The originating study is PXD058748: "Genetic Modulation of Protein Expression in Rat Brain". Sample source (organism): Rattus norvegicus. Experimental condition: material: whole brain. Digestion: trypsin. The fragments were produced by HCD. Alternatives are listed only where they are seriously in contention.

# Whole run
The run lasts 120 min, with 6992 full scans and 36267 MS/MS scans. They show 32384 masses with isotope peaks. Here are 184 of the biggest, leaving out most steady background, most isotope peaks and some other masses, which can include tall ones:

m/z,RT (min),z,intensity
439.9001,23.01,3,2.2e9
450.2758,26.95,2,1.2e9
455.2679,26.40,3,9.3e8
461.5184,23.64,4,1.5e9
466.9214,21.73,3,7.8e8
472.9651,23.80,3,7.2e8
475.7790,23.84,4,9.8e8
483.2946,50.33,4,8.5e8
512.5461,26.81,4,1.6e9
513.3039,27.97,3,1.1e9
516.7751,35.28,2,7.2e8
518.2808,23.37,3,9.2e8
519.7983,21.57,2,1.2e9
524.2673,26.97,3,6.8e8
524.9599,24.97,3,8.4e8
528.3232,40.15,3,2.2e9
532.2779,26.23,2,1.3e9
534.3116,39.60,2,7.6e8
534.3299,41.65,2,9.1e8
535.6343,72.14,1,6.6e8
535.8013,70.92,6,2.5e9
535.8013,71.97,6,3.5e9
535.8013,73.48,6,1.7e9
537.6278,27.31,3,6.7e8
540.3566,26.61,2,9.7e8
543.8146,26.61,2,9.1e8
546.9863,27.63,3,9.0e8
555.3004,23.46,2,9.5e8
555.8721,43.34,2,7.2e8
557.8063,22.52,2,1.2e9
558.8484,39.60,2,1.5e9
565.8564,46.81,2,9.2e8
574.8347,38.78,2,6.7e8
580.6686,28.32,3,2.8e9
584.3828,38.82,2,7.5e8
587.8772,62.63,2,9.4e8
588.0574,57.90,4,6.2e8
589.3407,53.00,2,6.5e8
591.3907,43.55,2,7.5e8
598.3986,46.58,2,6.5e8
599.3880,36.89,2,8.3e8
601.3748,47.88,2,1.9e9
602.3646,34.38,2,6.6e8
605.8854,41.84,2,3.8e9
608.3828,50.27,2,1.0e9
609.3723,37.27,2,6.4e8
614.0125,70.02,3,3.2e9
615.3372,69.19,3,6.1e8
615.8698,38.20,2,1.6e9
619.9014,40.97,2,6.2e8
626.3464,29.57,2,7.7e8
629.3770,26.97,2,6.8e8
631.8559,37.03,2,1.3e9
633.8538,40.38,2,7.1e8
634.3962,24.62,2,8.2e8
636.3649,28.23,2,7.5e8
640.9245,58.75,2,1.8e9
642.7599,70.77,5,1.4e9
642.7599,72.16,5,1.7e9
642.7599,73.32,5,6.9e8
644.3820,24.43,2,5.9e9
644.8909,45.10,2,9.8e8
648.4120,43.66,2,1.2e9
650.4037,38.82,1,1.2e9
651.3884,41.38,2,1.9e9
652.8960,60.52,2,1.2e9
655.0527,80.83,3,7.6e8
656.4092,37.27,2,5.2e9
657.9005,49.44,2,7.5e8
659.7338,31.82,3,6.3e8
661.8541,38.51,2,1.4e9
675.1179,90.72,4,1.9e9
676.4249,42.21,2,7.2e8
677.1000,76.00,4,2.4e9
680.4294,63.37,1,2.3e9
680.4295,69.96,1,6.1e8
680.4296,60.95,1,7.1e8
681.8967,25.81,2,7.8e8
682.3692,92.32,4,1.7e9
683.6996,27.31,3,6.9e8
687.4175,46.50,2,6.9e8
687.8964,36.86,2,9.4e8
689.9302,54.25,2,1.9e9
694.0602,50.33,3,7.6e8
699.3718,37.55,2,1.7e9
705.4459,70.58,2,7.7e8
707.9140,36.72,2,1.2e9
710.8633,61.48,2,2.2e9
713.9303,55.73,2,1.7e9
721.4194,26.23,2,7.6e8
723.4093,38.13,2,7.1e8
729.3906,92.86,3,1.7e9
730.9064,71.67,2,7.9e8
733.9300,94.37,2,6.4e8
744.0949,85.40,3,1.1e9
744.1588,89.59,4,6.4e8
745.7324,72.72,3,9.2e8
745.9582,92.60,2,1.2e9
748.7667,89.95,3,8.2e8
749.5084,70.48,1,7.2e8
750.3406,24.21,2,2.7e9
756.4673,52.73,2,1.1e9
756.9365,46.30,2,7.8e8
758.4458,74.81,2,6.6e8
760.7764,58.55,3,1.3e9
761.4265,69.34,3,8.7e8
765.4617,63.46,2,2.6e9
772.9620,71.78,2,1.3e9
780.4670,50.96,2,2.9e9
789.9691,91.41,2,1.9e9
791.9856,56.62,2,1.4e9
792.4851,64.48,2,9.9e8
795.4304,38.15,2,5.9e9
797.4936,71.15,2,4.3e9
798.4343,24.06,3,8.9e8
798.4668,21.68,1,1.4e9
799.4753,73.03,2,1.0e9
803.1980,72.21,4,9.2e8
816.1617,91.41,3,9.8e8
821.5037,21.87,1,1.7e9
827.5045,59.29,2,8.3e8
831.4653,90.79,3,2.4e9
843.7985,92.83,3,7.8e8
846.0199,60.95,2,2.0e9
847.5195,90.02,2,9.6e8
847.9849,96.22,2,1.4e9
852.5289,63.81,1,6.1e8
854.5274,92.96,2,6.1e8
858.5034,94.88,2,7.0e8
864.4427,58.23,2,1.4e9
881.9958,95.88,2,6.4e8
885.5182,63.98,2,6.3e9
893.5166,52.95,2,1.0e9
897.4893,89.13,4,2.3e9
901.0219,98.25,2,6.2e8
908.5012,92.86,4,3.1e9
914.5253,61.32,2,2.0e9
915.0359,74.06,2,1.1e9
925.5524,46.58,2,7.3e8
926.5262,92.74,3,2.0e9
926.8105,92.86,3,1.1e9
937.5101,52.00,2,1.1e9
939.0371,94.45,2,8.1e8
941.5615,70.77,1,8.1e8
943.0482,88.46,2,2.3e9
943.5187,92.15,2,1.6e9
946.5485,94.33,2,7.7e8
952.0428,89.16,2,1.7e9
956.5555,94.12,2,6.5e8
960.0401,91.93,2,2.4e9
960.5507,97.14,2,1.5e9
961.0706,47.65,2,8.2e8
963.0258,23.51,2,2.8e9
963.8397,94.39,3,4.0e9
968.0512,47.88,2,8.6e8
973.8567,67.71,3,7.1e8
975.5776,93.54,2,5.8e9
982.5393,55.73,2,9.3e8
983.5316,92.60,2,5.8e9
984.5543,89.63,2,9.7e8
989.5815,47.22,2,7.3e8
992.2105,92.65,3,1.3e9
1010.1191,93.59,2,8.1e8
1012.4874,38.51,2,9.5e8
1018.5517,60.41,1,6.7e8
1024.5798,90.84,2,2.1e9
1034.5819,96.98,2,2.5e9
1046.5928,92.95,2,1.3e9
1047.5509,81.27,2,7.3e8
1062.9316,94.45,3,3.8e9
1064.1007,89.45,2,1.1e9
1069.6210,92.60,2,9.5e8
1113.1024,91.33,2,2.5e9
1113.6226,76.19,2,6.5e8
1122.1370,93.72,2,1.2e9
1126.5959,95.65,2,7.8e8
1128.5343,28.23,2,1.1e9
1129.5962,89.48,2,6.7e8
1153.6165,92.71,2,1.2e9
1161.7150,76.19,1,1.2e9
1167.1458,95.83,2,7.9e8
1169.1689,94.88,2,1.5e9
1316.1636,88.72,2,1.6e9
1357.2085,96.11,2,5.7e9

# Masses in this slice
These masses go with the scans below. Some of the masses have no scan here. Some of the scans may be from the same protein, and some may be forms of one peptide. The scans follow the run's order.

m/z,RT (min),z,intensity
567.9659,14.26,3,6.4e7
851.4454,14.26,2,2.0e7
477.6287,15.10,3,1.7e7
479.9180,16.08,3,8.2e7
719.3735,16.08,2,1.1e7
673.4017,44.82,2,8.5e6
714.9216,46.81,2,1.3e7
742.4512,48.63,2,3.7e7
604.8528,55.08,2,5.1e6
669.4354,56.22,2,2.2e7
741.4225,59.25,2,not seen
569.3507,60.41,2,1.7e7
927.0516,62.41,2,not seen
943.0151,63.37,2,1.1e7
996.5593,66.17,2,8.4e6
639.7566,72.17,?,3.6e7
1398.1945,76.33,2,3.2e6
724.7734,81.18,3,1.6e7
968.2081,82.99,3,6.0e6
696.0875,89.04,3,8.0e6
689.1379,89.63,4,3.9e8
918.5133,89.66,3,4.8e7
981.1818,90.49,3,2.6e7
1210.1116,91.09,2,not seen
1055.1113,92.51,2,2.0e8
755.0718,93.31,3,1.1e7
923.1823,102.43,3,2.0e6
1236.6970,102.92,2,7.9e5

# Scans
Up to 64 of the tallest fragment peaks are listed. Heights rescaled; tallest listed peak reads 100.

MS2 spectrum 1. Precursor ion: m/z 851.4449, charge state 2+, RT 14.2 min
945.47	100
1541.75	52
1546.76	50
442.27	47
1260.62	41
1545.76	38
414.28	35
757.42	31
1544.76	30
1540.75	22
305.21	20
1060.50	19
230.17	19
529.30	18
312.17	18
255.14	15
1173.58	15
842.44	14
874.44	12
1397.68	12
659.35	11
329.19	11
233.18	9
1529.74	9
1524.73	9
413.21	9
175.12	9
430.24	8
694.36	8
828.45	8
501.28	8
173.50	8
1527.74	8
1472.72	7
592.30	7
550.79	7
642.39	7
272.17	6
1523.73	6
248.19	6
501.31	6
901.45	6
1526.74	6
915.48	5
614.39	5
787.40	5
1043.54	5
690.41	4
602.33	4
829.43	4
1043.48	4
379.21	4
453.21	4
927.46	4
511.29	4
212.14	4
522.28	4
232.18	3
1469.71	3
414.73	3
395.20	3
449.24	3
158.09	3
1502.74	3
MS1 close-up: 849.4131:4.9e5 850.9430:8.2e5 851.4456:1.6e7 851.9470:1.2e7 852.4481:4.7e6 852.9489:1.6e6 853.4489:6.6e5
Leading candidate: [TMTpro]-HSLDASQGTATGPR, 99%
Protein: Ac1164 (Pdhx, Q7TQ85)
Peaks accounted for:
* 158.09 = y1-NH3
* 175.12 = y1
* 255.14 = y2-NH3
* 272.17 = y2
* 305.21 = tag ion
* 312.17 = y3-NH3
* 329.19 = y3
* 413.21 = y4-NH3
* 414.28 = a1
* 430.24 = y4
* 442.27 = b1
* 501.28 = y5
* 501.31 = a2
* 511.29 = b2-H2O
* 522.28 = b7++
* 529.30 = b2
* 550.79 = b8++
* 592.30 = b9-H2O++
* 602.33 = y6
* 614.39 = a3
* 642.39 = b3
* 659.35 = y7
* 757.42 = b4
* 787.40 = y8
* 828.45 = b5
* 842.44 = p-H2O++
* 874.44 = y9
* 915.48 = b6
* 927.46 = y10-H2O
* 945.47 = y10
* 1043.48 = y11-NH3
* 1043.54 = b7
* 1060.50 = y11
* 1173.58 = y12
* 1260.62 = y13

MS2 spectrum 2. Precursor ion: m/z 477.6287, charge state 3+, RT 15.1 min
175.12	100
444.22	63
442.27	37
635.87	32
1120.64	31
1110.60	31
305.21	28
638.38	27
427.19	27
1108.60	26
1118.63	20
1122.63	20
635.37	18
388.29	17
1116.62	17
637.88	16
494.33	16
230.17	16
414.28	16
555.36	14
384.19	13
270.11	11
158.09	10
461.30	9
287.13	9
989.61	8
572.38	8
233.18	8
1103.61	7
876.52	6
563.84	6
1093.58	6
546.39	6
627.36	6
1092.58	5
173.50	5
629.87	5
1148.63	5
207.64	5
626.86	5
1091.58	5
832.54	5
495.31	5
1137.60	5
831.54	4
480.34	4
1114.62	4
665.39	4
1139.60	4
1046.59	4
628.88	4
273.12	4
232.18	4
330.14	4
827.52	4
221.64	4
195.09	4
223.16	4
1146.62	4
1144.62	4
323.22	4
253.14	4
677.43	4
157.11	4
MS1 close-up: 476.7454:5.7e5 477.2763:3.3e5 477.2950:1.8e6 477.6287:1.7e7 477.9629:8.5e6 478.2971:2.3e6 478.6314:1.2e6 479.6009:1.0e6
Leading candidate: [TMTpro]-HLK[TMTpro]PGDR, 90%
Protein: Sorbitol dehydrogenase (Sord, P27867)
Peaks accounted for:
* 157.11 = y1-H2O
* 158.09 = y1-NH3
* 175.12 = y1
* 221.64 = b1++
* 270.11 = int PGD
* 273.12 = y2-NH3
* 305.21 = tag ion
* 330.14 = y3-NH3
* 414.28 = a1
* 427.19 = y4-NH3
* 442.27 = b1
* 444.22 = y4
* 494.33 = b3++
* 495.31 = y6++
* 555.36 = b2
* 628.88 = b6++
* 876.52 = y5
* 989.61 = y6

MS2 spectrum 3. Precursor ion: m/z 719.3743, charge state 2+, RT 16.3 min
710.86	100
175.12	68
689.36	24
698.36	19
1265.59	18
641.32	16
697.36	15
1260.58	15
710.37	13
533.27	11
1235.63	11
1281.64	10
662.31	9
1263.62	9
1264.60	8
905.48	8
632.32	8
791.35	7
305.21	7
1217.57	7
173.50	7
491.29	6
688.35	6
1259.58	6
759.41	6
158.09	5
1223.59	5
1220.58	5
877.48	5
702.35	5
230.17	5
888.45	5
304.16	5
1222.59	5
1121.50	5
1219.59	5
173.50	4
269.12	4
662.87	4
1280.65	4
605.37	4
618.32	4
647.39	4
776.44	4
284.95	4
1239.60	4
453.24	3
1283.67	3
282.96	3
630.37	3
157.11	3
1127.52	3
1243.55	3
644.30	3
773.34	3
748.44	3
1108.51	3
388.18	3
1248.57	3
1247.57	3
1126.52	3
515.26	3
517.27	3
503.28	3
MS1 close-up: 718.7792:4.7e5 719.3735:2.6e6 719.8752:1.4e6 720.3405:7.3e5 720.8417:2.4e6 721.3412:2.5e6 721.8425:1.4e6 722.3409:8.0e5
Leading candidate: [TMTpro]-WREEQTER, 99%
Protein: Clathrin light chain A (Clta, P08081)
Peaks accounted for:
* 157.11 = y1-H2O
* 158.09 = y1-NH3
* 175.12 = y1
* 304.16 = y2
* 305.21 = tag ion
* 388.18 = y3-NH3
* 453.24 = b4++
* 491.29 = b1
* 515.26 = y4-H2O
* 517.27 = b5++
* 533.27 = y4
* 630.37 = b2-NH3
* 632.32 = b7++
* 644.30 = y5-H2O
* 647.39 = b2
* 662.31 = y5
* 710.37 = p-H2O++
* 710.86 = p-NH3++
* 748.44 = a3
* 759.41 = b3-NH3
* 773.34 = y6-H2O
* 776.44 = b3
* 791.35 = y6
* 877.48 = a4
* 888.45 = b4-NH3
* 905.48 = b4
* 1235.63 = a7
* 1263.62 = b7

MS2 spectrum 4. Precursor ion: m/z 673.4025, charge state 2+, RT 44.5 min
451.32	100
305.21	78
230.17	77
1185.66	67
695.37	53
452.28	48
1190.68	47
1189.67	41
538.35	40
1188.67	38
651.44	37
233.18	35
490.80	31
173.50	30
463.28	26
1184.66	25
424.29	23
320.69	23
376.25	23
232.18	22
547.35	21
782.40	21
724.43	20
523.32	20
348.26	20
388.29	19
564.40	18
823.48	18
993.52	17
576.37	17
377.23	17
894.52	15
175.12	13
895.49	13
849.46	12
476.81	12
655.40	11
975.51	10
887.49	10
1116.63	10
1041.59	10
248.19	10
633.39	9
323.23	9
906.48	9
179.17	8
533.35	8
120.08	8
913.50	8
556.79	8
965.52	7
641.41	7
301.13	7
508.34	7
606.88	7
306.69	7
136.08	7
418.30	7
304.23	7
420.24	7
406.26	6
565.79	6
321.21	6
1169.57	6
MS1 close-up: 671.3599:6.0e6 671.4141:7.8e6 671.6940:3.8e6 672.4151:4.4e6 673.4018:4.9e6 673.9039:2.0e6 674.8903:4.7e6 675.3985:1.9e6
Leading candidate: [TMTpro]-FAGDSLK[TMTpro], 95%
Protein: Dystonin (Dst, A0A8I5ZQD4)
Peaks accounted for:
* 120.08 = immonium F
* 305.21 = tag ion
* 424.29 = a1
* 451.32 = y1
* 452.28 = b1
* 523.32 = b2
* 564.40 = y2
* 651.44 = y3
* 695.37 = b4
* 782.40 = b5
* 823.48 = y5
* 894.52 = y6
* 895.49 = b6

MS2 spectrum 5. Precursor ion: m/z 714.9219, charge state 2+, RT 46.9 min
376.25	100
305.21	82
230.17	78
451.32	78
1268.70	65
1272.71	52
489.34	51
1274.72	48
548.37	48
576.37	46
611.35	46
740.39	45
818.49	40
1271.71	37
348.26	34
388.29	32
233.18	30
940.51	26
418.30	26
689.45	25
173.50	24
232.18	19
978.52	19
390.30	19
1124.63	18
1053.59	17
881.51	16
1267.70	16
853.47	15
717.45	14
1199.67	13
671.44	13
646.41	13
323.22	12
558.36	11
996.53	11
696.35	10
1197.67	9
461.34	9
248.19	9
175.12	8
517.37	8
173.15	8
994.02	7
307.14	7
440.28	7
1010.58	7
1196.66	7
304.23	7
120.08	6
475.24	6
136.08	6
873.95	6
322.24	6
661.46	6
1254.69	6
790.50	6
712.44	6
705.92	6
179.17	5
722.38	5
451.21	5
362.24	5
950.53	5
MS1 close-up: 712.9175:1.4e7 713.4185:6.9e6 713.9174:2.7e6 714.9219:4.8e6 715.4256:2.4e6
Leading candidate: [TMTpro]-ALSLEC[Carbamidomethyl]K[TMTpro], 99%
Protein: Protein MON2 homolog (Mon2, D3ZCG3)
Peaks accounted for:
* 305.21 = tag ion
* 348.26 = a1
* 376.25 = b1
* 451.32 = y1
* 461.34 = a2
* 489.34 = b2
* 548.37 = a3
* 558.36 = b3-H2O
* 576.37 = b3
* 611.35 = y2
* 661.46 = a4
* 671.44 = b4-H2O
* 689.45 = b4
* 705.92 = p-H2O++
* 722.38 = y3-H2O
* 740.39 = y3
* 790.50 = a5
* 818.49 = b5
* 853.47 = y4
* 940.51 = y5
* 950.53 = a6
* 978.52 = b6
* 1053.59 = y6

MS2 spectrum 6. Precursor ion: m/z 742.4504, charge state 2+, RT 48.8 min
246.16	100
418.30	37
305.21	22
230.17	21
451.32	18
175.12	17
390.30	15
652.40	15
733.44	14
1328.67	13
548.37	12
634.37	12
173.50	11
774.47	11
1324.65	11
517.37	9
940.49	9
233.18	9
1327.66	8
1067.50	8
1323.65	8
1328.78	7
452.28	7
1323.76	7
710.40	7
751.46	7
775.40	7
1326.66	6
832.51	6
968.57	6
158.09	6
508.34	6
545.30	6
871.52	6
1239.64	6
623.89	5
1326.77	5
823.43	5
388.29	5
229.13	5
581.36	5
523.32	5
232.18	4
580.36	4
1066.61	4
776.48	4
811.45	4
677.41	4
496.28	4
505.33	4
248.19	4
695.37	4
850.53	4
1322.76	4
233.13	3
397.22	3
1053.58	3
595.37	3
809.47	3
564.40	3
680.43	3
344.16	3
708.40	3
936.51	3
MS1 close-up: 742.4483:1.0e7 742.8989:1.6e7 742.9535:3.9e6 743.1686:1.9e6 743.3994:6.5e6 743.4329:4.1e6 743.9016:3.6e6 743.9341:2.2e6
Leading candidate: [TMTpro]-LSEVVGSGK[TMTpro], 99%
Protein: Dihydrolipoamide acetyltransferase component of pyruvate dehydrogenase complex (Dbt, F7EMY8)
Peaks accounted for:
* 305.21 = tag ion
* 390.30 = a1
* 418.30 = b1
* 451.32 = y1
* 505.33 = b2
* 508.34 = y2
* 595.37 = y3
* 634.37 = b3
* 652.40 = y4
* 733.44 = b4
* 751.46 = y5
* 832.51 = b5
* 850.53 = y6
* 871.52 = b6-H2O
* 1066.61 = y8

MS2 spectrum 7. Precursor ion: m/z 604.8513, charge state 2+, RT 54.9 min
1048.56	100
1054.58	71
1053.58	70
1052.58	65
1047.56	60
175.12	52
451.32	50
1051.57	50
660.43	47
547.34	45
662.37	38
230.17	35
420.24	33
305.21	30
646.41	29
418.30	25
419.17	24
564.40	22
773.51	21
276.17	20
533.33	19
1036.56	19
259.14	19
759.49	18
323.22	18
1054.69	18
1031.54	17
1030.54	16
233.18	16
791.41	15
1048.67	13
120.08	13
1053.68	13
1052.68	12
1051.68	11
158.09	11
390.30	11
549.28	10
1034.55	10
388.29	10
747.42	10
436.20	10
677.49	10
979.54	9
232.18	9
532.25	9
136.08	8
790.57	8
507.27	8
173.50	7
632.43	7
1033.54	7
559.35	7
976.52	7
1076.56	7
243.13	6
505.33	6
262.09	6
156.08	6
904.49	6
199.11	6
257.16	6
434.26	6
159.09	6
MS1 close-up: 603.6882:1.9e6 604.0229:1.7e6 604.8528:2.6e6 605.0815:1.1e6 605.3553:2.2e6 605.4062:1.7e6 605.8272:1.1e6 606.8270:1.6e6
Leading candidate: [TMTpro]-LELIC[Carbamidomethyl]TR, 80%; or [TMTpro]-IEIIC[Carbamidomethyl]TR, 10%; or [TMTpro]-IEILC[Carbamidomethyl]TR, 10%
The I/L forms fit the peaks equally well.
Protein: E3 ubiquitin-protein ligase (Hectd1, D3ZLS5)
Peaks accounted for, taking the likeliest candidate:
* 158.09 = y1-NH3
* 175.12 = y1
* 259.14 = y2-NH3
* 276.17 = y2
* 305.21 = tag ion
* 390.30 = a1
* 418.30 = b1
* 419.17 = y3-NH3
* 436.20 = y3
* 532.25 = y4-NH3
* 547.34 = b2
* 549.28 = y4
* 632.43 = a3
* 660.43 = b3
* 662.37 = y5
* 773.51 = b4
* 791.41 = y6

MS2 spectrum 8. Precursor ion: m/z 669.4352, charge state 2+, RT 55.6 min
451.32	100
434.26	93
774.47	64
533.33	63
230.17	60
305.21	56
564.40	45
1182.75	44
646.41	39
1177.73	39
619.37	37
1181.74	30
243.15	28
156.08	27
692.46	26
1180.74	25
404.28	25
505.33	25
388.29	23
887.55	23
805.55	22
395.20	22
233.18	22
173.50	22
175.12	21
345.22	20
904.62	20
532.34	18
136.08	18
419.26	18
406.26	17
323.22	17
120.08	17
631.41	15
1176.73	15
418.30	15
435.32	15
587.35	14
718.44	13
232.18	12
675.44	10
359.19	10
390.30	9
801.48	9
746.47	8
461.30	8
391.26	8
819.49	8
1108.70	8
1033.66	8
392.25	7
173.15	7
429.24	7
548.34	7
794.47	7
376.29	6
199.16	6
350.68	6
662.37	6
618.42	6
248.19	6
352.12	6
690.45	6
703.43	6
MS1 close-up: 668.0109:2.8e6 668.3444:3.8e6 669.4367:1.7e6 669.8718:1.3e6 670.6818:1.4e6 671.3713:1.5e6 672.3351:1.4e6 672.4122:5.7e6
Leading candidate: [TMTpro]-EVIGAIK[TMTpro], 40%; or [TMTpro]-EVLGALK[TMTpro], 40%; or something unlisted, 20%
The I/L forms fit the peaks equally well.
Protein: Olfactory receptor (Or10p1, A0ABK0LWT8), if the peptide is right
Peaks accounted for, taking the likeliest candidate:
* 305.21 = tag ion
* 406.26 = a1
* 434.26 = b1
* 451.32 = y1
* 505.33 = a2
* 533.33 = b2
* 564.40 = y2
* 618.42 = a3
* 646.41 = b3
* 675.44 = y4-NH3
* 692.46 = y4
* 703.43 = b4
* 746.47 = a5
* 774.47 = b5
* 805.55 = y5
* 887.55 = b6
* 904.62 = y6

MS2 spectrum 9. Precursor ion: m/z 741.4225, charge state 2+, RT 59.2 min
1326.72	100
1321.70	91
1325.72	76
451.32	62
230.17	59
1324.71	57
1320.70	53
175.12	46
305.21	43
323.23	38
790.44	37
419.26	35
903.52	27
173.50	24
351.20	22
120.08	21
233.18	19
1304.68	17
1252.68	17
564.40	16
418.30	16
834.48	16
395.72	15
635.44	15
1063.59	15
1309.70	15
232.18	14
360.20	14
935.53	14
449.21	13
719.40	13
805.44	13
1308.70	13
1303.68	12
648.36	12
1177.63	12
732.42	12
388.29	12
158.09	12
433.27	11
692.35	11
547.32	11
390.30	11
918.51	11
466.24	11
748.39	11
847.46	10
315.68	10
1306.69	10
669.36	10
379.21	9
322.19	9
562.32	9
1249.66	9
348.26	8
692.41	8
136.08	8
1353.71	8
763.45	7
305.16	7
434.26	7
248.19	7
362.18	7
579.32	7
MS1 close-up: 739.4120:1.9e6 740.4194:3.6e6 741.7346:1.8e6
Leading candidate: [TMTpro]-NQTAALISGFR, 99%
Protein: Ubiquitin-protein ligase E3B (Ube3b, A6J202)
Peaks accounted for:
* 120.08 = immonium F
* 158.09 = y1-NH3
* 175.12 = y1
* 305.16 = y2-NH3
* 305.21 = tag ion
* 322.19 = y2
* 362.18 = y3-NH3
* 379.21 = y3
* 419.26 = b1
* 449.21 = y4-NH3
* 466.24 = y4
* 547.32 = b2
* 579.32 = y5
* 648.36 = b3
* 692.41 = y6
* 719.40 = b4
* 732.42 = p-H2O++
* 763.45 = y7
* 790.44 = b5
* 834.48 = y8
* 903.52 = b6
* 918.51 = y9-NH3
* 935.53 = y9
* 1063.59 = y10

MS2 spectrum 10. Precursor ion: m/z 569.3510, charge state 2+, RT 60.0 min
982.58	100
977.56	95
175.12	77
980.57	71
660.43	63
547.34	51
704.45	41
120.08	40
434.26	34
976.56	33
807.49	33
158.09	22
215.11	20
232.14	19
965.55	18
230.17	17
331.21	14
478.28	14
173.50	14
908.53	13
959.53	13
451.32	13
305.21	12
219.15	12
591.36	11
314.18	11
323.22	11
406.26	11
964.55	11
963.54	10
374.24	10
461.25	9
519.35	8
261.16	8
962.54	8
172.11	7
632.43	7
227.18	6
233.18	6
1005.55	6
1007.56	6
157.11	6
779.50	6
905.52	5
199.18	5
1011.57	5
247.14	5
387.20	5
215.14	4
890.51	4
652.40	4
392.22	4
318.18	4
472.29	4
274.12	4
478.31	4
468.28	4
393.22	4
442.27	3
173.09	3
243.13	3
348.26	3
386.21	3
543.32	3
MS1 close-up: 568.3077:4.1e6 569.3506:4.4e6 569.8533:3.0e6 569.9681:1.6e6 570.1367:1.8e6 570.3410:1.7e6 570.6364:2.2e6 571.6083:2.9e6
Leading candidate: [TMTpro]-ELIFVGR, 99%
Protein: Centrosomal protein 170B (Cep170b, D4A1G8)
Peaks accounted for:
* 120.08 = immonium F
* 157.11 = y1-H2O
* 158.09 = y1-NH3
* 175.12 = y1
* 199.18 = int LI-CO
* 215.11 = y2-NH3
* 219.15 = int FV-CO
* 227.18 = int LI
* 232.14 = y2
* 247.14 = int FV
* 261.16 = int IF
* 305.21 = tag ion
* 314.18 = y3-NH3
* 331.21 = y3
* 374.24 = int LIF
* 406.26 = a1
* 434.26 = b1
* 461.25 = y4-NH3
* 478.28 = y4
* 519.35 = a2
* 547.34 = b2
* 591.36 = y5
* 632.43 = a3
* 660.43 = b3
* 704.45 = y6
* 779.50 = a4
* 807.49 = b4

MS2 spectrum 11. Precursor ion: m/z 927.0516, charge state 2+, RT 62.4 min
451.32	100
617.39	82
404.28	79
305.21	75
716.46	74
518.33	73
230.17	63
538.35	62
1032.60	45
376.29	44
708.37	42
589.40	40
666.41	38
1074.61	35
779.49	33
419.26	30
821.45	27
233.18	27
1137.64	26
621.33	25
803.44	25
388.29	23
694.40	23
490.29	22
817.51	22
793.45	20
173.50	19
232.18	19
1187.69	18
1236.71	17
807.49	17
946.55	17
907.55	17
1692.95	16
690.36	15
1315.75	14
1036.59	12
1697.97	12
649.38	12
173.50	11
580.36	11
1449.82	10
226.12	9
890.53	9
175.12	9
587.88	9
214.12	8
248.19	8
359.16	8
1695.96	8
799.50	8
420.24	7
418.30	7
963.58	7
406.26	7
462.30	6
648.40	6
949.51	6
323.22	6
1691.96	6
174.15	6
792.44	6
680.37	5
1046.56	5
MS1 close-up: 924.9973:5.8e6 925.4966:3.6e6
Leading candidate: [TMTpro]-VNVVTEQLQSK[TMTpro], 99%
Protein: Dystonin (Dst, A0A8I5ZQD4)
Peaks accounted for:
* 214.12 = int NV
* 305.21 = tag ion
* 359.16 = int TEQ
* 376.29 = a1
* 404.28 = b1
* 451.32 = y1
* 518.33 = b2
* 538.35 = y2
* 589.40 = a3
* 617.39 = b3
* 648.40 = y3-H2O
* 649.38 = y3-NH3
* 666.41 = y3
* 716.46 = b4
* 779.49 = y4
* 799.50 = b5-H2O
* 817.51 = b5
* 890.53 = y5-NH3
* 907.55 = y5
* 946.55 = b6
* 1036.59 = y6
* 1074.61 = b7
* 1137.64 = y7
* 1187.69 = b8
* 1236.71 = y8
* 1315.75 = b9
* 1449.82 = y10
Probable co-eluting peptide: [TMTpro]-NAMSLPQLNEK[TMTpro] (2+), giving b2 490.29, y2 580.36, b3 621.33, y3 694.40, b4 708.37, y4 807.49, b5 821.45, y6 1032.60, b7 1046.56

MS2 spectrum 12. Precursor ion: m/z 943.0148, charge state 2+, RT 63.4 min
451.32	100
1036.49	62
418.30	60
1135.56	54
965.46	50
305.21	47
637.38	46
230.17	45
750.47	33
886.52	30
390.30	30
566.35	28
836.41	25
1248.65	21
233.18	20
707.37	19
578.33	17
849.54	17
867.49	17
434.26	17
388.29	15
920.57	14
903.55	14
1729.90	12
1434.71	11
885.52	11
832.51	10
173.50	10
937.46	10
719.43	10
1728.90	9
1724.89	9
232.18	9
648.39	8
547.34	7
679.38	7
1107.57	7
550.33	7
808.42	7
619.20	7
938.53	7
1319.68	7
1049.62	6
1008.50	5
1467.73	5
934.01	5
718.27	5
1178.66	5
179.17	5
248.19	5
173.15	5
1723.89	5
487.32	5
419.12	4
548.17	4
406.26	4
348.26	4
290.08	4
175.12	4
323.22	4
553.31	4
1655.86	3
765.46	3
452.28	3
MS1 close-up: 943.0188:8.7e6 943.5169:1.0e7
Leading candidate: [TMTpro]-LC[Carbamidomethyl]EEEAVIADK[TMTpro], 99%
Protein: Dystonin (Dst, A0A8I5ZQD4)
Peaks accounted for:
* 290.08 = int C[Carbamidomethyl]E
* 305.21 = tag ion
* 390.30 = a1
* 418.30 = b1
* 419.12 = int C[Carbamidomethyl]EE
* 451.32 = y1
* 548.17 = int C[Carbamidomethyl]EEE
* 550.33 = a2
* 566.35 = y2
* 578.33 = b2
* 637.38 = y3
* 679.38 = a3
* 707.37 = b3
* 750.47 = y4
* 808.42 = a4
* 832.51 = y5-NH3
* 836.41 = b4
* 849.54 = y5
* 903.55 = y6-NH3
* 920.57 = y6
* 934.01 = p-H2O++
* 937.46 = a5
* 965.46 = b5
* 1008.50 = a6
* 1036.49 = b6
* 1049.62 = y7
* 1107.57 = a7
* 1135.56 = b7
* 1178.66 = y8
* 1248.65 = b8
* 1319.68 = b9
* 1434.71 = b10
* 1467.73 = y10

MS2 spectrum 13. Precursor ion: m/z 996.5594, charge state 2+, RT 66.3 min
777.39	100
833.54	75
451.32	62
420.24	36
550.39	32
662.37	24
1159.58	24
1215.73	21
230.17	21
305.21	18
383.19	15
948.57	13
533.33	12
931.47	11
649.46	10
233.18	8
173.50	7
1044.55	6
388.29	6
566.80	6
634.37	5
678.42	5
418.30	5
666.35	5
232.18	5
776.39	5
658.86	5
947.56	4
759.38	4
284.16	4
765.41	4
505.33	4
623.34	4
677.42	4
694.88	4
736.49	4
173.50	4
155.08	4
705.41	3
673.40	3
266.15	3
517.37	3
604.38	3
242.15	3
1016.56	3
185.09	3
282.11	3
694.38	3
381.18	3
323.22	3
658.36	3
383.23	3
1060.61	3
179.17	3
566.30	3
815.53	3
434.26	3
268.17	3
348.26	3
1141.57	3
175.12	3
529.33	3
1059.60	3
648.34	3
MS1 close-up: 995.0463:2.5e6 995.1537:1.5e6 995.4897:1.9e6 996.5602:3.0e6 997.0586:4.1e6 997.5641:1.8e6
Leading candidate: [TMTpro]-DLEDPGIDPSVVK[TMTpro], 99%
Protein: Dystonin (Dst, A0A8I5ZQD4)
Peaks accounted for:
* 155.08 = int PG
* 185.09 = int PS
* 266.15 = int PSV-H2O
* 268.17 = int PGI
* 284.16 = int PSV
* 305.21 = tag ion
* 383.19 = int DPGI
* 383.23 = int PSVV
* 420.24 = b1
* 451.32 = y1
* 505.33 = a2
* 533.33 = b2
* 550.39 = y2
* 634.37 = a3
* 649.46 = y3
* 662.37 = b3
* 736.49 = y4
* 759.38 = b4-H2O
* 777.39 = b4
* 815.53 = y5-H2O
* 833.54 = y5
* 931.47 = b6
* 948.57 = y6
* 1016.56 = a7
* 1044.55 = b7
* 1141.57 = b8-H2O
* 1159.58 = b8
* 1215.73 = y9

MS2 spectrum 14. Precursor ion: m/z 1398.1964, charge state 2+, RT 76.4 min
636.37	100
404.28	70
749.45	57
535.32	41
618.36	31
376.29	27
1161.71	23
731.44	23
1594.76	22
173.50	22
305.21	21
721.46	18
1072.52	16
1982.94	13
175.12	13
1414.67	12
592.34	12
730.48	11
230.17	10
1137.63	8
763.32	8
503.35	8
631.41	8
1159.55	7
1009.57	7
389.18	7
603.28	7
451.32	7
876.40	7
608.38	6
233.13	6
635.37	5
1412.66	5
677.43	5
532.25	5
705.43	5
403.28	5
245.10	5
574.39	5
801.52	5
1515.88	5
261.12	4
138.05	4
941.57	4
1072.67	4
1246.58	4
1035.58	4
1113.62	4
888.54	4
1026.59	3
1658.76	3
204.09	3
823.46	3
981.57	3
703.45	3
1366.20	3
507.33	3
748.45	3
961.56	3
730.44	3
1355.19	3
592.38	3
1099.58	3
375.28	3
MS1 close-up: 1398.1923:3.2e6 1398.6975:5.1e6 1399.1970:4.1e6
Leading candidate: [TMTpro]-VMTIPYQPM[Oxidation]PASSPVIC[Carbamidomethyl]AGGQDR, 99%
Protein: Poly(rC) binding protein 1 (Pcbp1, A0A8I6AH91)
Peaks accounted for:
* 175.12 = y1
* 233.13 = int PY-CO
* 245.10 = int PM[Oxidation]
* 261.12 = int PY
* 305.21 = tag ion
* 376.29 = a1
* 389.18 = int PYQ
* 404.28 = b1
* 507.33 = a2
* 532.25 = y5
* 535.32 = b2
* 603.28 = y6
* 608.38 = a3
* 618.36 = b3-H2O
* 636.37 = b3
* 721.46 = a4
* 731.44 = b4-H2O
* 749.45 = b4
* 763.32 = y7
* 876.40 = y8
* 981.57 = a6
* 1009.57 = b6
* 1072.52 = y10
* 1137.63 = b7
* 1159.55 = y11
* 1246.58 = y12
* 1366.20 = p-CH4SO++
* 1414.67 = y14
* 1594.76 = y16-CH4SO
* 1658.76 = y16
* 1982.94 = y19-CH4SO

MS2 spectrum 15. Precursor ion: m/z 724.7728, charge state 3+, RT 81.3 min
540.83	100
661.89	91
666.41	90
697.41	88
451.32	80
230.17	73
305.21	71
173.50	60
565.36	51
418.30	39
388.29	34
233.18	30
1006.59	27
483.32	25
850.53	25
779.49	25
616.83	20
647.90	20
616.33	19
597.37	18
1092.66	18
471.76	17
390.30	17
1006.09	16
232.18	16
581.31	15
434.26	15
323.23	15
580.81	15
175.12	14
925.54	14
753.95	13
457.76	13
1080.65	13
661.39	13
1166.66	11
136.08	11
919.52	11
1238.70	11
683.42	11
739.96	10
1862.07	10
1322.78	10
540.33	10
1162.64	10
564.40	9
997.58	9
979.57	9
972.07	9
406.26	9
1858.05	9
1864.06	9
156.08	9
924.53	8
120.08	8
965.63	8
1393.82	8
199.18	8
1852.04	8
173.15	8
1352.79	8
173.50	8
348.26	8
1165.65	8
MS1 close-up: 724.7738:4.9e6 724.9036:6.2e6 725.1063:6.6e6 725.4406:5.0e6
Leading candidate: [TMTpro]-LK[TMTpro]DDLEAITNK[TMTpro], 99%
Protein: Dystonin (Dst, A0A8I5ZQD4)
Peaks accounted for:
* 305.21 = tag ion
* 390.30 = a1
* 418.30 = b1
* 451.32 = y1
* 483.32 = b3++
* 540.83 = b4++
* 565.36 = y2
* 597.37 = b5++
* 661.89 = b6++
* 666.41 = y3
* 697.41 = b7++
* 753.95 = b8++
* 779.49 = y4
* 850.53 = y5
* 965.63 = b3
* 979.57 = y6
* 1080.65 = b4
* 1092.66 = y7
* 1322.78 = b6
* 1393.82 = b7

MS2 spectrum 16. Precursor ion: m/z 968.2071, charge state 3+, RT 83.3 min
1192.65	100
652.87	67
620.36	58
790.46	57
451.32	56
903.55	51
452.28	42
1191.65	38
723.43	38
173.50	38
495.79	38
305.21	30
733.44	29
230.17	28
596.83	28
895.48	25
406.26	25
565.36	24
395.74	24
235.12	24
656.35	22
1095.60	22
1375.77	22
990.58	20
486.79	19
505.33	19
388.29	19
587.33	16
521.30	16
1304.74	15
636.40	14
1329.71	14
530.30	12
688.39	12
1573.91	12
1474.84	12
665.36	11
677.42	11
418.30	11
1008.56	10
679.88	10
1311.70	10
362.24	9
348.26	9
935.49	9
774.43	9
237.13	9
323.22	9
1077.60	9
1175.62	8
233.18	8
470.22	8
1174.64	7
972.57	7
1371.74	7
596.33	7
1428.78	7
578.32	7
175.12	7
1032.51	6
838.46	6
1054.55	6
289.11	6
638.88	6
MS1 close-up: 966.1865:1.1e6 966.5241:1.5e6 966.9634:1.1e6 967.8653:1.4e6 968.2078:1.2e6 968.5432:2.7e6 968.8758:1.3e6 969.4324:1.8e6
Leading candidate: [TMTpro]-TVDLGLSSNIAVVHPSLGDSANK[TMTpro], 99%
Protein: Complex I assembly factor ACAD9, mitochondrial (Acad9, B1WC61)
Peaks accounted for:
* 235.12 = int HP
* 237.13 = int VH
* 289.11 = int SSN
* 305.21 = tag ion
* 406.26 = b1
* 451.32 = y1
* 470.22 = int PSLGD
* 505.33 = b2
* 565.36 = y2
* 596.83 = y9++
* 620.36 = b3
* 636.40 = y3
* 656.35 = y10-H2O++
* 665.36 = y10++
* 723.43 = y4
* 733.44 = b4
* 790.46 = b5
* 838.46 = y5
* 895.48 = y6
* 903.55 = b6
* 972.57 = b7-H2O
* 990.58 = b7
* 1008.56 = y7
* 1095.60 = y8
* 1175.62 = y9-NH3
* 1191.65 = b9
* 1192.65 = y9
* 1304.74 = b10
* 1311.70 = y10-H2O
* 1329.71 = y10
* 1375.77 = b11
* 1428.78 = y11
* 1474.84 = b12
* 1573.91 = b13

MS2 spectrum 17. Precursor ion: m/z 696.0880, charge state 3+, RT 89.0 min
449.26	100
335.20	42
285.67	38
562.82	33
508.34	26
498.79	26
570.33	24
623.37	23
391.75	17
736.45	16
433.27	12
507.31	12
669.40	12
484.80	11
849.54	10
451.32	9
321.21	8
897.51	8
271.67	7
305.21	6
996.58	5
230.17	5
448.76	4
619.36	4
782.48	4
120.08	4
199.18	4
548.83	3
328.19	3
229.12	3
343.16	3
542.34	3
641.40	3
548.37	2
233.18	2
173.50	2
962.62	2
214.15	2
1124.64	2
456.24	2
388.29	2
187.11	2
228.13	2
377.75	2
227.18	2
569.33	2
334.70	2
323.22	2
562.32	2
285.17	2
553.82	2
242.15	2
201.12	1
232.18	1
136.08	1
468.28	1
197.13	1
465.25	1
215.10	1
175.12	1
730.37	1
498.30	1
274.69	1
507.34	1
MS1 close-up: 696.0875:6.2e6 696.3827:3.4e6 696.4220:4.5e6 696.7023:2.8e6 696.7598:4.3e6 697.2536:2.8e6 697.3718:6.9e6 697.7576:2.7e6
Leading candidate: [TMTpro]-QHVIDVQILLDGK[TMTpro], 99%
Protein: Dystonin (Dst, A0A8I5ZQD4)
Peaks accounted for:
* 187.11 = int DV-CO
* 199.18 = int IL-CO
* 201.12 = int ID-CO
* 214.15 = int QI-CO
* 215.10 = int DV
* 227.18 = int IL
* 228.13 = int VQ
* 229.12 = int ID
* 242.15 = int QI
* 285.67 = b2++
* 305.21 = tag ion
* 328.19 = int VID
* 335.20 = b3++
* 343.16 = int DVQ
* 391.75 = b4++
* 433.27 = b1
* 449.26 = b5++
* 451.32 = y1
* 456.24 = int IDVQ
* 465.25 = int HVID
* 498.79 = b6++
* 508.34 = y2
* 542.34 = a2
* 553.82 = b7-H2O++
* 562.82 = b7++
* 570.33 = b2
* 619.36 = b8++
* 623.37 = y3
* 641.40 = a3
* 669.40 = b3
* 736.45 = y4
* 782.48 = b4
* 849.54 = y5
* 897.51 = b5
* 962.62 = y6
* 996.58 = b6
* 1124.64 = b7

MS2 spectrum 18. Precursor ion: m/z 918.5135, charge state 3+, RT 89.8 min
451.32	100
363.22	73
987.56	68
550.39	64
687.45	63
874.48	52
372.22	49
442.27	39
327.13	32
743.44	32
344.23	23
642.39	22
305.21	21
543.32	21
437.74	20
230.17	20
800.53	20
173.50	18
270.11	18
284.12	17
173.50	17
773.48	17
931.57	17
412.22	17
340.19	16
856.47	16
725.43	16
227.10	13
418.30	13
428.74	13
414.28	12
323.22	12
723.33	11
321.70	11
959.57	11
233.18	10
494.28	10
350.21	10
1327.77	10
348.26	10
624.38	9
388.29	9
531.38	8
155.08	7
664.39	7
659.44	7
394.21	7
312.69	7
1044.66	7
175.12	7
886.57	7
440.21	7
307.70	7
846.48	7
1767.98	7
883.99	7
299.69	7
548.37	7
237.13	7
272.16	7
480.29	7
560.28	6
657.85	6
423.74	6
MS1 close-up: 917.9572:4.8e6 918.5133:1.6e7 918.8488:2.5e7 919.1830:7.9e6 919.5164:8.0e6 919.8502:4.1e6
Leading candidate: [TMTpro]-HTVTMIPGDGIGPELMLHVK[TMTpro], 99%
Protein: Isocitrate dehydrogenase [NAD] subunit gamma 1, mitochondrial (Idh3g, P41565)
Peaks accounted for:
* 155.08 = int PG
* 227.10 = int PE
* 237.13 = int HV
* 270.11 = int PGD
* 272.16 = b2++
* 284.12 = int GPE
* 305.21 = tag ion
* 312.69 = b3-H2O++
* 321.70 = b3++
* 327.13 = int PGDG
* 340.19 = int PEL
* 344.23 = y3++
* 363.22 = b4-H2O++
* 372.22 = b4++
* 414.28 = a1
* 428.74 = b5-H2O++
* 437.74 = b5++
* 440.21 = int PGDGI
* 442.27 = b1
* 451.32 = y1
* 494.28 = b6++
* 543.32 = b2
* 550.39 = y2
* 624.38 = b3-H2O
* 642.39 = b3
* 664.39 = y9++
* 687.45 = y3
* 725.43 = b4-H2O
* 743.44 = b4
* 800.53 = y4
* 846.48 = a5
* 856.47 = b5-H2O
* 874.48 = b5
* 883.99 = y14++
* 931.57 = y5
* 959.57 = a6
* 987.56 = b6
* 1044.66 = y6
* 1327.77 = y9

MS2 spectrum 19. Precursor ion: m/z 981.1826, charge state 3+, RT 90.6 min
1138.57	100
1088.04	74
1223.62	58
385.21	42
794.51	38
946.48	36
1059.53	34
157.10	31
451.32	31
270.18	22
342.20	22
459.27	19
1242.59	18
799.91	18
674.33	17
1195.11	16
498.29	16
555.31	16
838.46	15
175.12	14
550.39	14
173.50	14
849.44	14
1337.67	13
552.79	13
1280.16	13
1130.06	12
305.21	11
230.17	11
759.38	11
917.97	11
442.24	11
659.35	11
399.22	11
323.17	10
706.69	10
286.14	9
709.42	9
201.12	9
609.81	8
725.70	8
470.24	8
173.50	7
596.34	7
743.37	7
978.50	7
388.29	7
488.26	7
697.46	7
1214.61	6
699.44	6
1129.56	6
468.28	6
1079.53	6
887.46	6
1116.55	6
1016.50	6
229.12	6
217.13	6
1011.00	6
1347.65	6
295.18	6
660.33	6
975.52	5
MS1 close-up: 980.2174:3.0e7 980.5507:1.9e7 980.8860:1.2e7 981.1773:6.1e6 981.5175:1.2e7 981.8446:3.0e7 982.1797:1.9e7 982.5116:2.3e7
Leading candidate: [TMTpro]-YQLEHENEPFSPGPAFPFVK[TMTpro], 99%
Protein: 5'-nucleotidase, cytosolic IA (Nt5c1a, A0A8I5ZYY7)
Peaks accounted for:
* 305.21 = tag ion
* 451.32 = y1
* 468.28 = b1
* 488.26 = b5++
* 550.39 = y2
* 552.79 = b6++
* 596.34 = b2
* 609.81 = b7++
* 674.33 = b8++
* 697.46 = y3
* 709.42 = b3
* 794.51 = y4
* 838.46 = b4
* 975.52 = b5
* 1347.65 = b8

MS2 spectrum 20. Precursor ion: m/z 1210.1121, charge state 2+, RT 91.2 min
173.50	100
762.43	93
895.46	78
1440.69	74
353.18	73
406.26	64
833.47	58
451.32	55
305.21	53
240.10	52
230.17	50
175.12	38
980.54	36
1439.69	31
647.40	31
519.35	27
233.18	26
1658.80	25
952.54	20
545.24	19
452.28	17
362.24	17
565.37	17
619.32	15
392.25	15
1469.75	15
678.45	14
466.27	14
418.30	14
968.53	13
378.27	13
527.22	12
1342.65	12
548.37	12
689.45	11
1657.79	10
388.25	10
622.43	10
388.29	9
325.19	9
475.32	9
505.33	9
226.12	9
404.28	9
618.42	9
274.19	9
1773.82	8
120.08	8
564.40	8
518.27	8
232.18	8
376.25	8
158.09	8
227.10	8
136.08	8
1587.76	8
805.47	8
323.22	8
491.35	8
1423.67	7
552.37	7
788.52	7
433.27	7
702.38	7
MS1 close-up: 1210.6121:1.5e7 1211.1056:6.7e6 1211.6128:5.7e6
Leading candidate: [TMTpro]-TLQDAFPGAFGDLYTQNTR, 99%
Protein: Glypican-1 (Gpc1, A0ABK0L6Z9)
Peaks accounted for:
* 120.08 = immonium F
* 136.08 = immonium Y
* 158.09 = y1-NH3
* 175.12 = y1
* 226.12 = int PGA
* 305.21 = tag ion
* 378.27 = a1
* 406.26 = b1
* 491.35 = a2
* 518.27 = y4
* 519.35 = b2
* 545.24 = int PGAFGD
* 619.32 = y5
* 647.40 = b3
* 762.43 = b4
* 805.47 = a5
* 833.47 = b5
* 895.46 = y7
* 952.54 = a6
* 980.54 = b6
* 1342.65 = y12
* 1439.69 = y13
* 1657.79 = y15

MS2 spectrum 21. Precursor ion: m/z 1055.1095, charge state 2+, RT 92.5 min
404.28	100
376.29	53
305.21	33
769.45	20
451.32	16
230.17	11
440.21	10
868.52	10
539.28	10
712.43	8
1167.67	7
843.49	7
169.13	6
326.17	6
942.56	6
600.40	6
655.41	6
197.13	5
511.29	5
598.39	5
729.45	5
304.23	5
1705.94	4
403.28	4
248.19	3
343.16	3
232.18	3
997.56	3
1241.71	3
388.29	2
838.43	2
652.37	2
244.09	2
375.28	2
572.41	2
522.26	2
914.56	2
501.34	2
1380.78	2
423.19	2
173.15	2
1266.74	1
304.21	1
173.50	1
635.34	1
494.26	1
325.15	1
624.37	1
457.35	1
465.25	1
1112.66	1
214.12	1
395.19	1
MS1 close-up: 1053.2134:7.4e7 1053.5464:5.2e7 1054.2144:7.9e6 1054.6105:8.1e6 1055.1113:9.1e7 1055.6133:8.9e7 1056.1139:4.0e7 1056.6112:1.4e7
Leading candidate: [TMTpro]-VPVENVLGEVGGGFK[TMTpro], 99%
Protein: Complex I assembly factor ACAD9, mitochondrial (Acad9, B1WC61)
Peaks accounted for:
* 169.13 = int PV-CO
* 197.13 = int PV
* 214.12 = int NV
* 244.09 = int EN
* 305.21 = tag ion
* 325.15 = int VEN-H2O
* 326.17 = int PVE
* 343.16 = int VEN
* 376.29 = a1
* 404.28 = b1
* 440.21 = int PVEN
* 451.32 = y1
* 501.34 = b2
* 539.28 = int PVENV
* 572.41 = a3
* 598.39 = y2
* 600.40 = b3
* 652.37 = int PVENVL
* 655.41 = y3
* 712.43 = y4
* 729.45 = b4
* 769.45 = y5
* 843.49 = b5
* 868.52 = y6
* 914.56 = a6
* 942.56 = b6
* 997.56 = y7
* 1112.66 = b8
* 1167.67 = y9
* 1241.71 = b9
* 1266.74 = y10
* 1380.78 = y11
* 1705.94 = y14

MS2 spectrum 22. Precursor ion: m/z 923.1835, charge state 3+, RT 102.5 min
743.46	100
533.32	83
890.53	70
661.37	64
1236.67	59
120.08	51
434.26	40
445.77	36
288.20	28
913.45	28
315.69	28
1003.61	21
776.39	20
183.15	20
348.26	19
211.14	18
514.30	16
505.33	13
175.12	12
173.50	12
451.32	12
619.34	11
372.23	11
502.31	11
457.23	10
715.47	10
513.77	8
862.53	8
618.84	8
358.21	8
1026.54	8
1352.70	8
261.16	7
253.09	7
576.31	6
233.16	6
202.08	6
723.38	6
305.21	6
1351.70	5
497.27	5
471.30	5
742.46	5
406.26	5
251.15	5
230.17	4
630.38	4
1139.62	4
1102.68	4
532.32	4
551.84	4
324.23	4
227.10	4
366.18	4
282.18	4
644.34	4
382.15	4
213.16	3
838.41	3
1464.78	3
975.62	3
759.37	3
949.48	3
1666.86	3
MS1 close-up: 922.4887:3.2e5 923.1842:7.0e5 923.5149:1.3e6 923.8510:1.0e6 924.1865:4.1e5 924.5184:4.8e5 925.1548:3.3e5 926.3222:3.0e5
Leading candidate: [TMTpro]-EVPIFLVSNLDPLLHDFPELR, 99%
Protein: Immunity-related GTPase family M protein (Irgm, Q6AYC2)
Peaks accounted for:
* 120.08 = immonium F
* 175.12 = y1
* 183.15 = int PI-CO
* 202.08 = int SN
* 211.14 = int PI
* 213.16 = int LV
* 227.10 = int PE
* 233.16 = int IF-CO
* 251.15 = int LH
* 253.09 = int HD
* 261.16 = int IF
* 288.20 = y2
* 305.21 = tag ion
* 324.23 = int PLL
* 358.21 = int PIF
* 366.18 = int LHD
* 406.26 = a1
* 434.26 = b1
* 457.23 = y7++
* 471.30 = int PIFL
* 497.27 = y4-NH3
* 505.33 = a2
* 513.77 = y8++
* 514.30 = y4
* 533.32 = b2
* 576.31 = int PLLHD
* 618.84 = y10++
* 619.34 = y10++ iso1
* 630.38 = b3
* 644.34 = y5-NH3
* 661.37 = y5
* 715.47 = a4
* 723.38 = int PLLHDF
* 743.46 = b4
* 759.37 = y6-NH3
* 776.39 = y6
* 862.53 = a5
* 890.53 = b5
* 913.45 = y7
* 975.62 = a6
* 1003.61 = b6
* 1026.54 = y8
* 1102.68 = b7
* 1139.62 = y9
* 1236.67 = y10
* 1351.70 = y11
* 1352.70 = y11 iso1
* 1464.78 = y12

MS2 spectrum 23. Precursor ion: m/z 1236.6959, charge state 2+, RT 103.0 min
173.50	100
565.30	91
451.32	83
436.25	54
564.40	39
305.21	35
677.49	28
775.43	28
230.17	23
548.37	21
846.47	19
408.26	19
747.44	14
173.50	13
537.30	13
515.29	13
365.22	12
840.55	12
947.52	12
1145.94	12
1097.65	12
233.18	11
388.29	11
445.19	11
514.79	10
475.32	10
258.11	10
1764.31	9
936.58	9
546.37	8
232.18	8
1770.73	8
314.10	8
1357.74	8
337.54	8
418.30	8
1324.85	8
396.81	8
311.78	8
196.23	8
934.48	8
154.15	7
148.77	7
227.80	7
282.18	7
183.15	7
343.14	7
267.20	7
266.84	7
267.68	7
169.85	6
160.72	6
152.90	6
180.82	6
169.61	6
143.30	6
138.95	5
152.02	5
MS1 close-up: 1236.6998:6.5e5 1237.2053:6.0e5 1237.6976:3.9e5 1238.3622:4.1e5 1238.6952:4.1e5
Leading candidate: [TMTpro]-MEPLATVESLEQYLLK[TMTpro], 99%
Protein: E3 ubiquitin-protein ligase (Hectd1, D3ZLS5)
Peaks accounted for:
* 258.11 = int EQ
* 282.18 = int PLA
* 305.21 = tag ion
* 408.26 = a1
* 436.25 = b1
* 451.32 = y1
* 537.30 = a2
* 564.40 = y2
* 565.30 = b2
* 677.49 = y3
* 747.44 = a4
* 775.43 = b4
* 840.55 = y4
* 846.47 = b5
* 947.52 = b6
* 1097.65 = y6
* 1357.74 = b10-H2O

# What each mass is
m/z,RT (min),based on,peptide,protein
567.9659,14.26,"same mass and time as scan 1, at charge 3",[TMTpro]-HSLDASQGTATGPR,Pdhx
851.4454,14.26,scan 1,[TMTpro]-HSLDASQGTATGPR,Pdhx
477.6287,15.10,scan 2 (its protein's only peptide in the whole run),[TMTpro]-HLK[TMTpro]PGDR,Sord (rests on one peptide)
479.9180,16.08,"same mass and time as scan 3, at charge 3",[TMTpro]-WREEQTER,Clta
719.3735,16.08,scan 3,[TMTpro]-WREEQTER,Clta
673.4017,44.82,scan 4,[TMTpro]-FAGDSLK[TMTpro],Dst
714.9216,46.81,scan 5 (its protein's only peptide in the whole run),[TMTpro]-ALSLEC[Carbamidomethyl]K[TMTpro],Mon2 (rests on one peptide)
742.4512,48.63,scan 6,[TMTpro]-LSEVVGSGK[TMTpro],Dbt
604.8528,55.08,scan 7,[TMTpro]-LELIC[Carbamidomethyl]TR (I or L uncertain),Hectd1
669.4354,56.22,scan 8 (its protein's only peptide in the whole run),[TMTpro]-EVIGAIK[TMTpro] (only a guess),"Or10p1, if the peptide is right (rests on one peptide)"
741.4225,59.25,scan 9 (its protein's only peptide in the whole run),[TMTpro]-NQTAALISGFR,Ube3b (rests on one peptide)
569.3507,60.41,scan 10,[TMTpro]-ELIFVGR,Cep170b
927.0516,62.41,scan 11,[TMTpro]-VNVVTEQLQSK[TMTpro],Dst
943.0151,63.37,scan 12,[TMTpro]-LC[Carbamidomethyl]EEEAVIADK[TMTpro],Dst
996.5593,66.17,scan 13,[TMTpro]-DLEDPGIDPSVVK[TMTpro],Dst
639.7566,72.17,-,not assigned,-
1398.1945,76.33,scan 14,[TMTpro]-VMTIPYQPM[Oxidation]PASSPVIC[Carbamidomethyl]AGGQDR,Pcbp1
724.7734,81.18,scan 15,[TMTpro]-LK[TMTpro]DDLEAITNK[TMTpro],Dst
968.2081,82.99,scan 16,[TMTpro]-TVDLGLSSNIAVVHPSLGDSANK[TMTpro],Acad9
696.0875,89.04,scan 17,[TMTpro]-QHVIDVQILLDGK[TMTpro],Dst
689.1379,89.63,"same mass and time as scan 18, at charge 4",[TMTpro]-HTVTMIPGDGIGPELMLHVK[TMTpro],Idh3g
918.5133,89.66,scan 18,[TMTpro]-HTVTMIPGDGIGPELMLHVK[TMTpro],Idh3g
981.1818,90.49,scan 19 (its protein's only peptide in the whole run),[TMTpro]-YQLEHENEPFSPGPAFPFVK[TMTpro],Nt5c1a (rests on one peptide)
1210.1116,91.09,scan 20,[TMTpro]-TLQDAFPGAFGDLYTQNTR,Gpc1
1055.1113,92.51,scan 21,[TMTpro]-VPVENVLGEVGGGFK[TMTpro],Acad9
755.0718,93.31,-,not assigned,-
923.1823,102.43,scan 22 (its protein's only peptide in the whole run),[TMTpro]-EVPIFLVSNLDPLLHDFPELR,Irgm (rests on one peptide)
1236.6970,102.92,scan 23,[TMTpro]-MEPLATVESLEQYLLK[TMTpro],Hectd1

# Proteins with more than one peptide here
- Scans 4, 11, 12, 13, 15 and 17: 6 peptides of Dystonin (Dst, A0A8I5ZQD4). These scans cover residues 621-633, 1296-1306, 1372-1382, 1597-1603, 5136-5146 and 6276-6288 of its 7701 residues.
- Scans 7 and 23: 2 peptides of E3 ubiquitin-protein ligase (Hectd1, D3ZLS5). These scans cover residues 127-133 and 1022-1037 of its 2610 residues.
- Scans 16 and 21: 2 peptides of Complex I assembly factor ACAD9, mitochondrial (Acad9, B1WC61). These scans cover residues 284-298 and 482-504 of its 625 residues.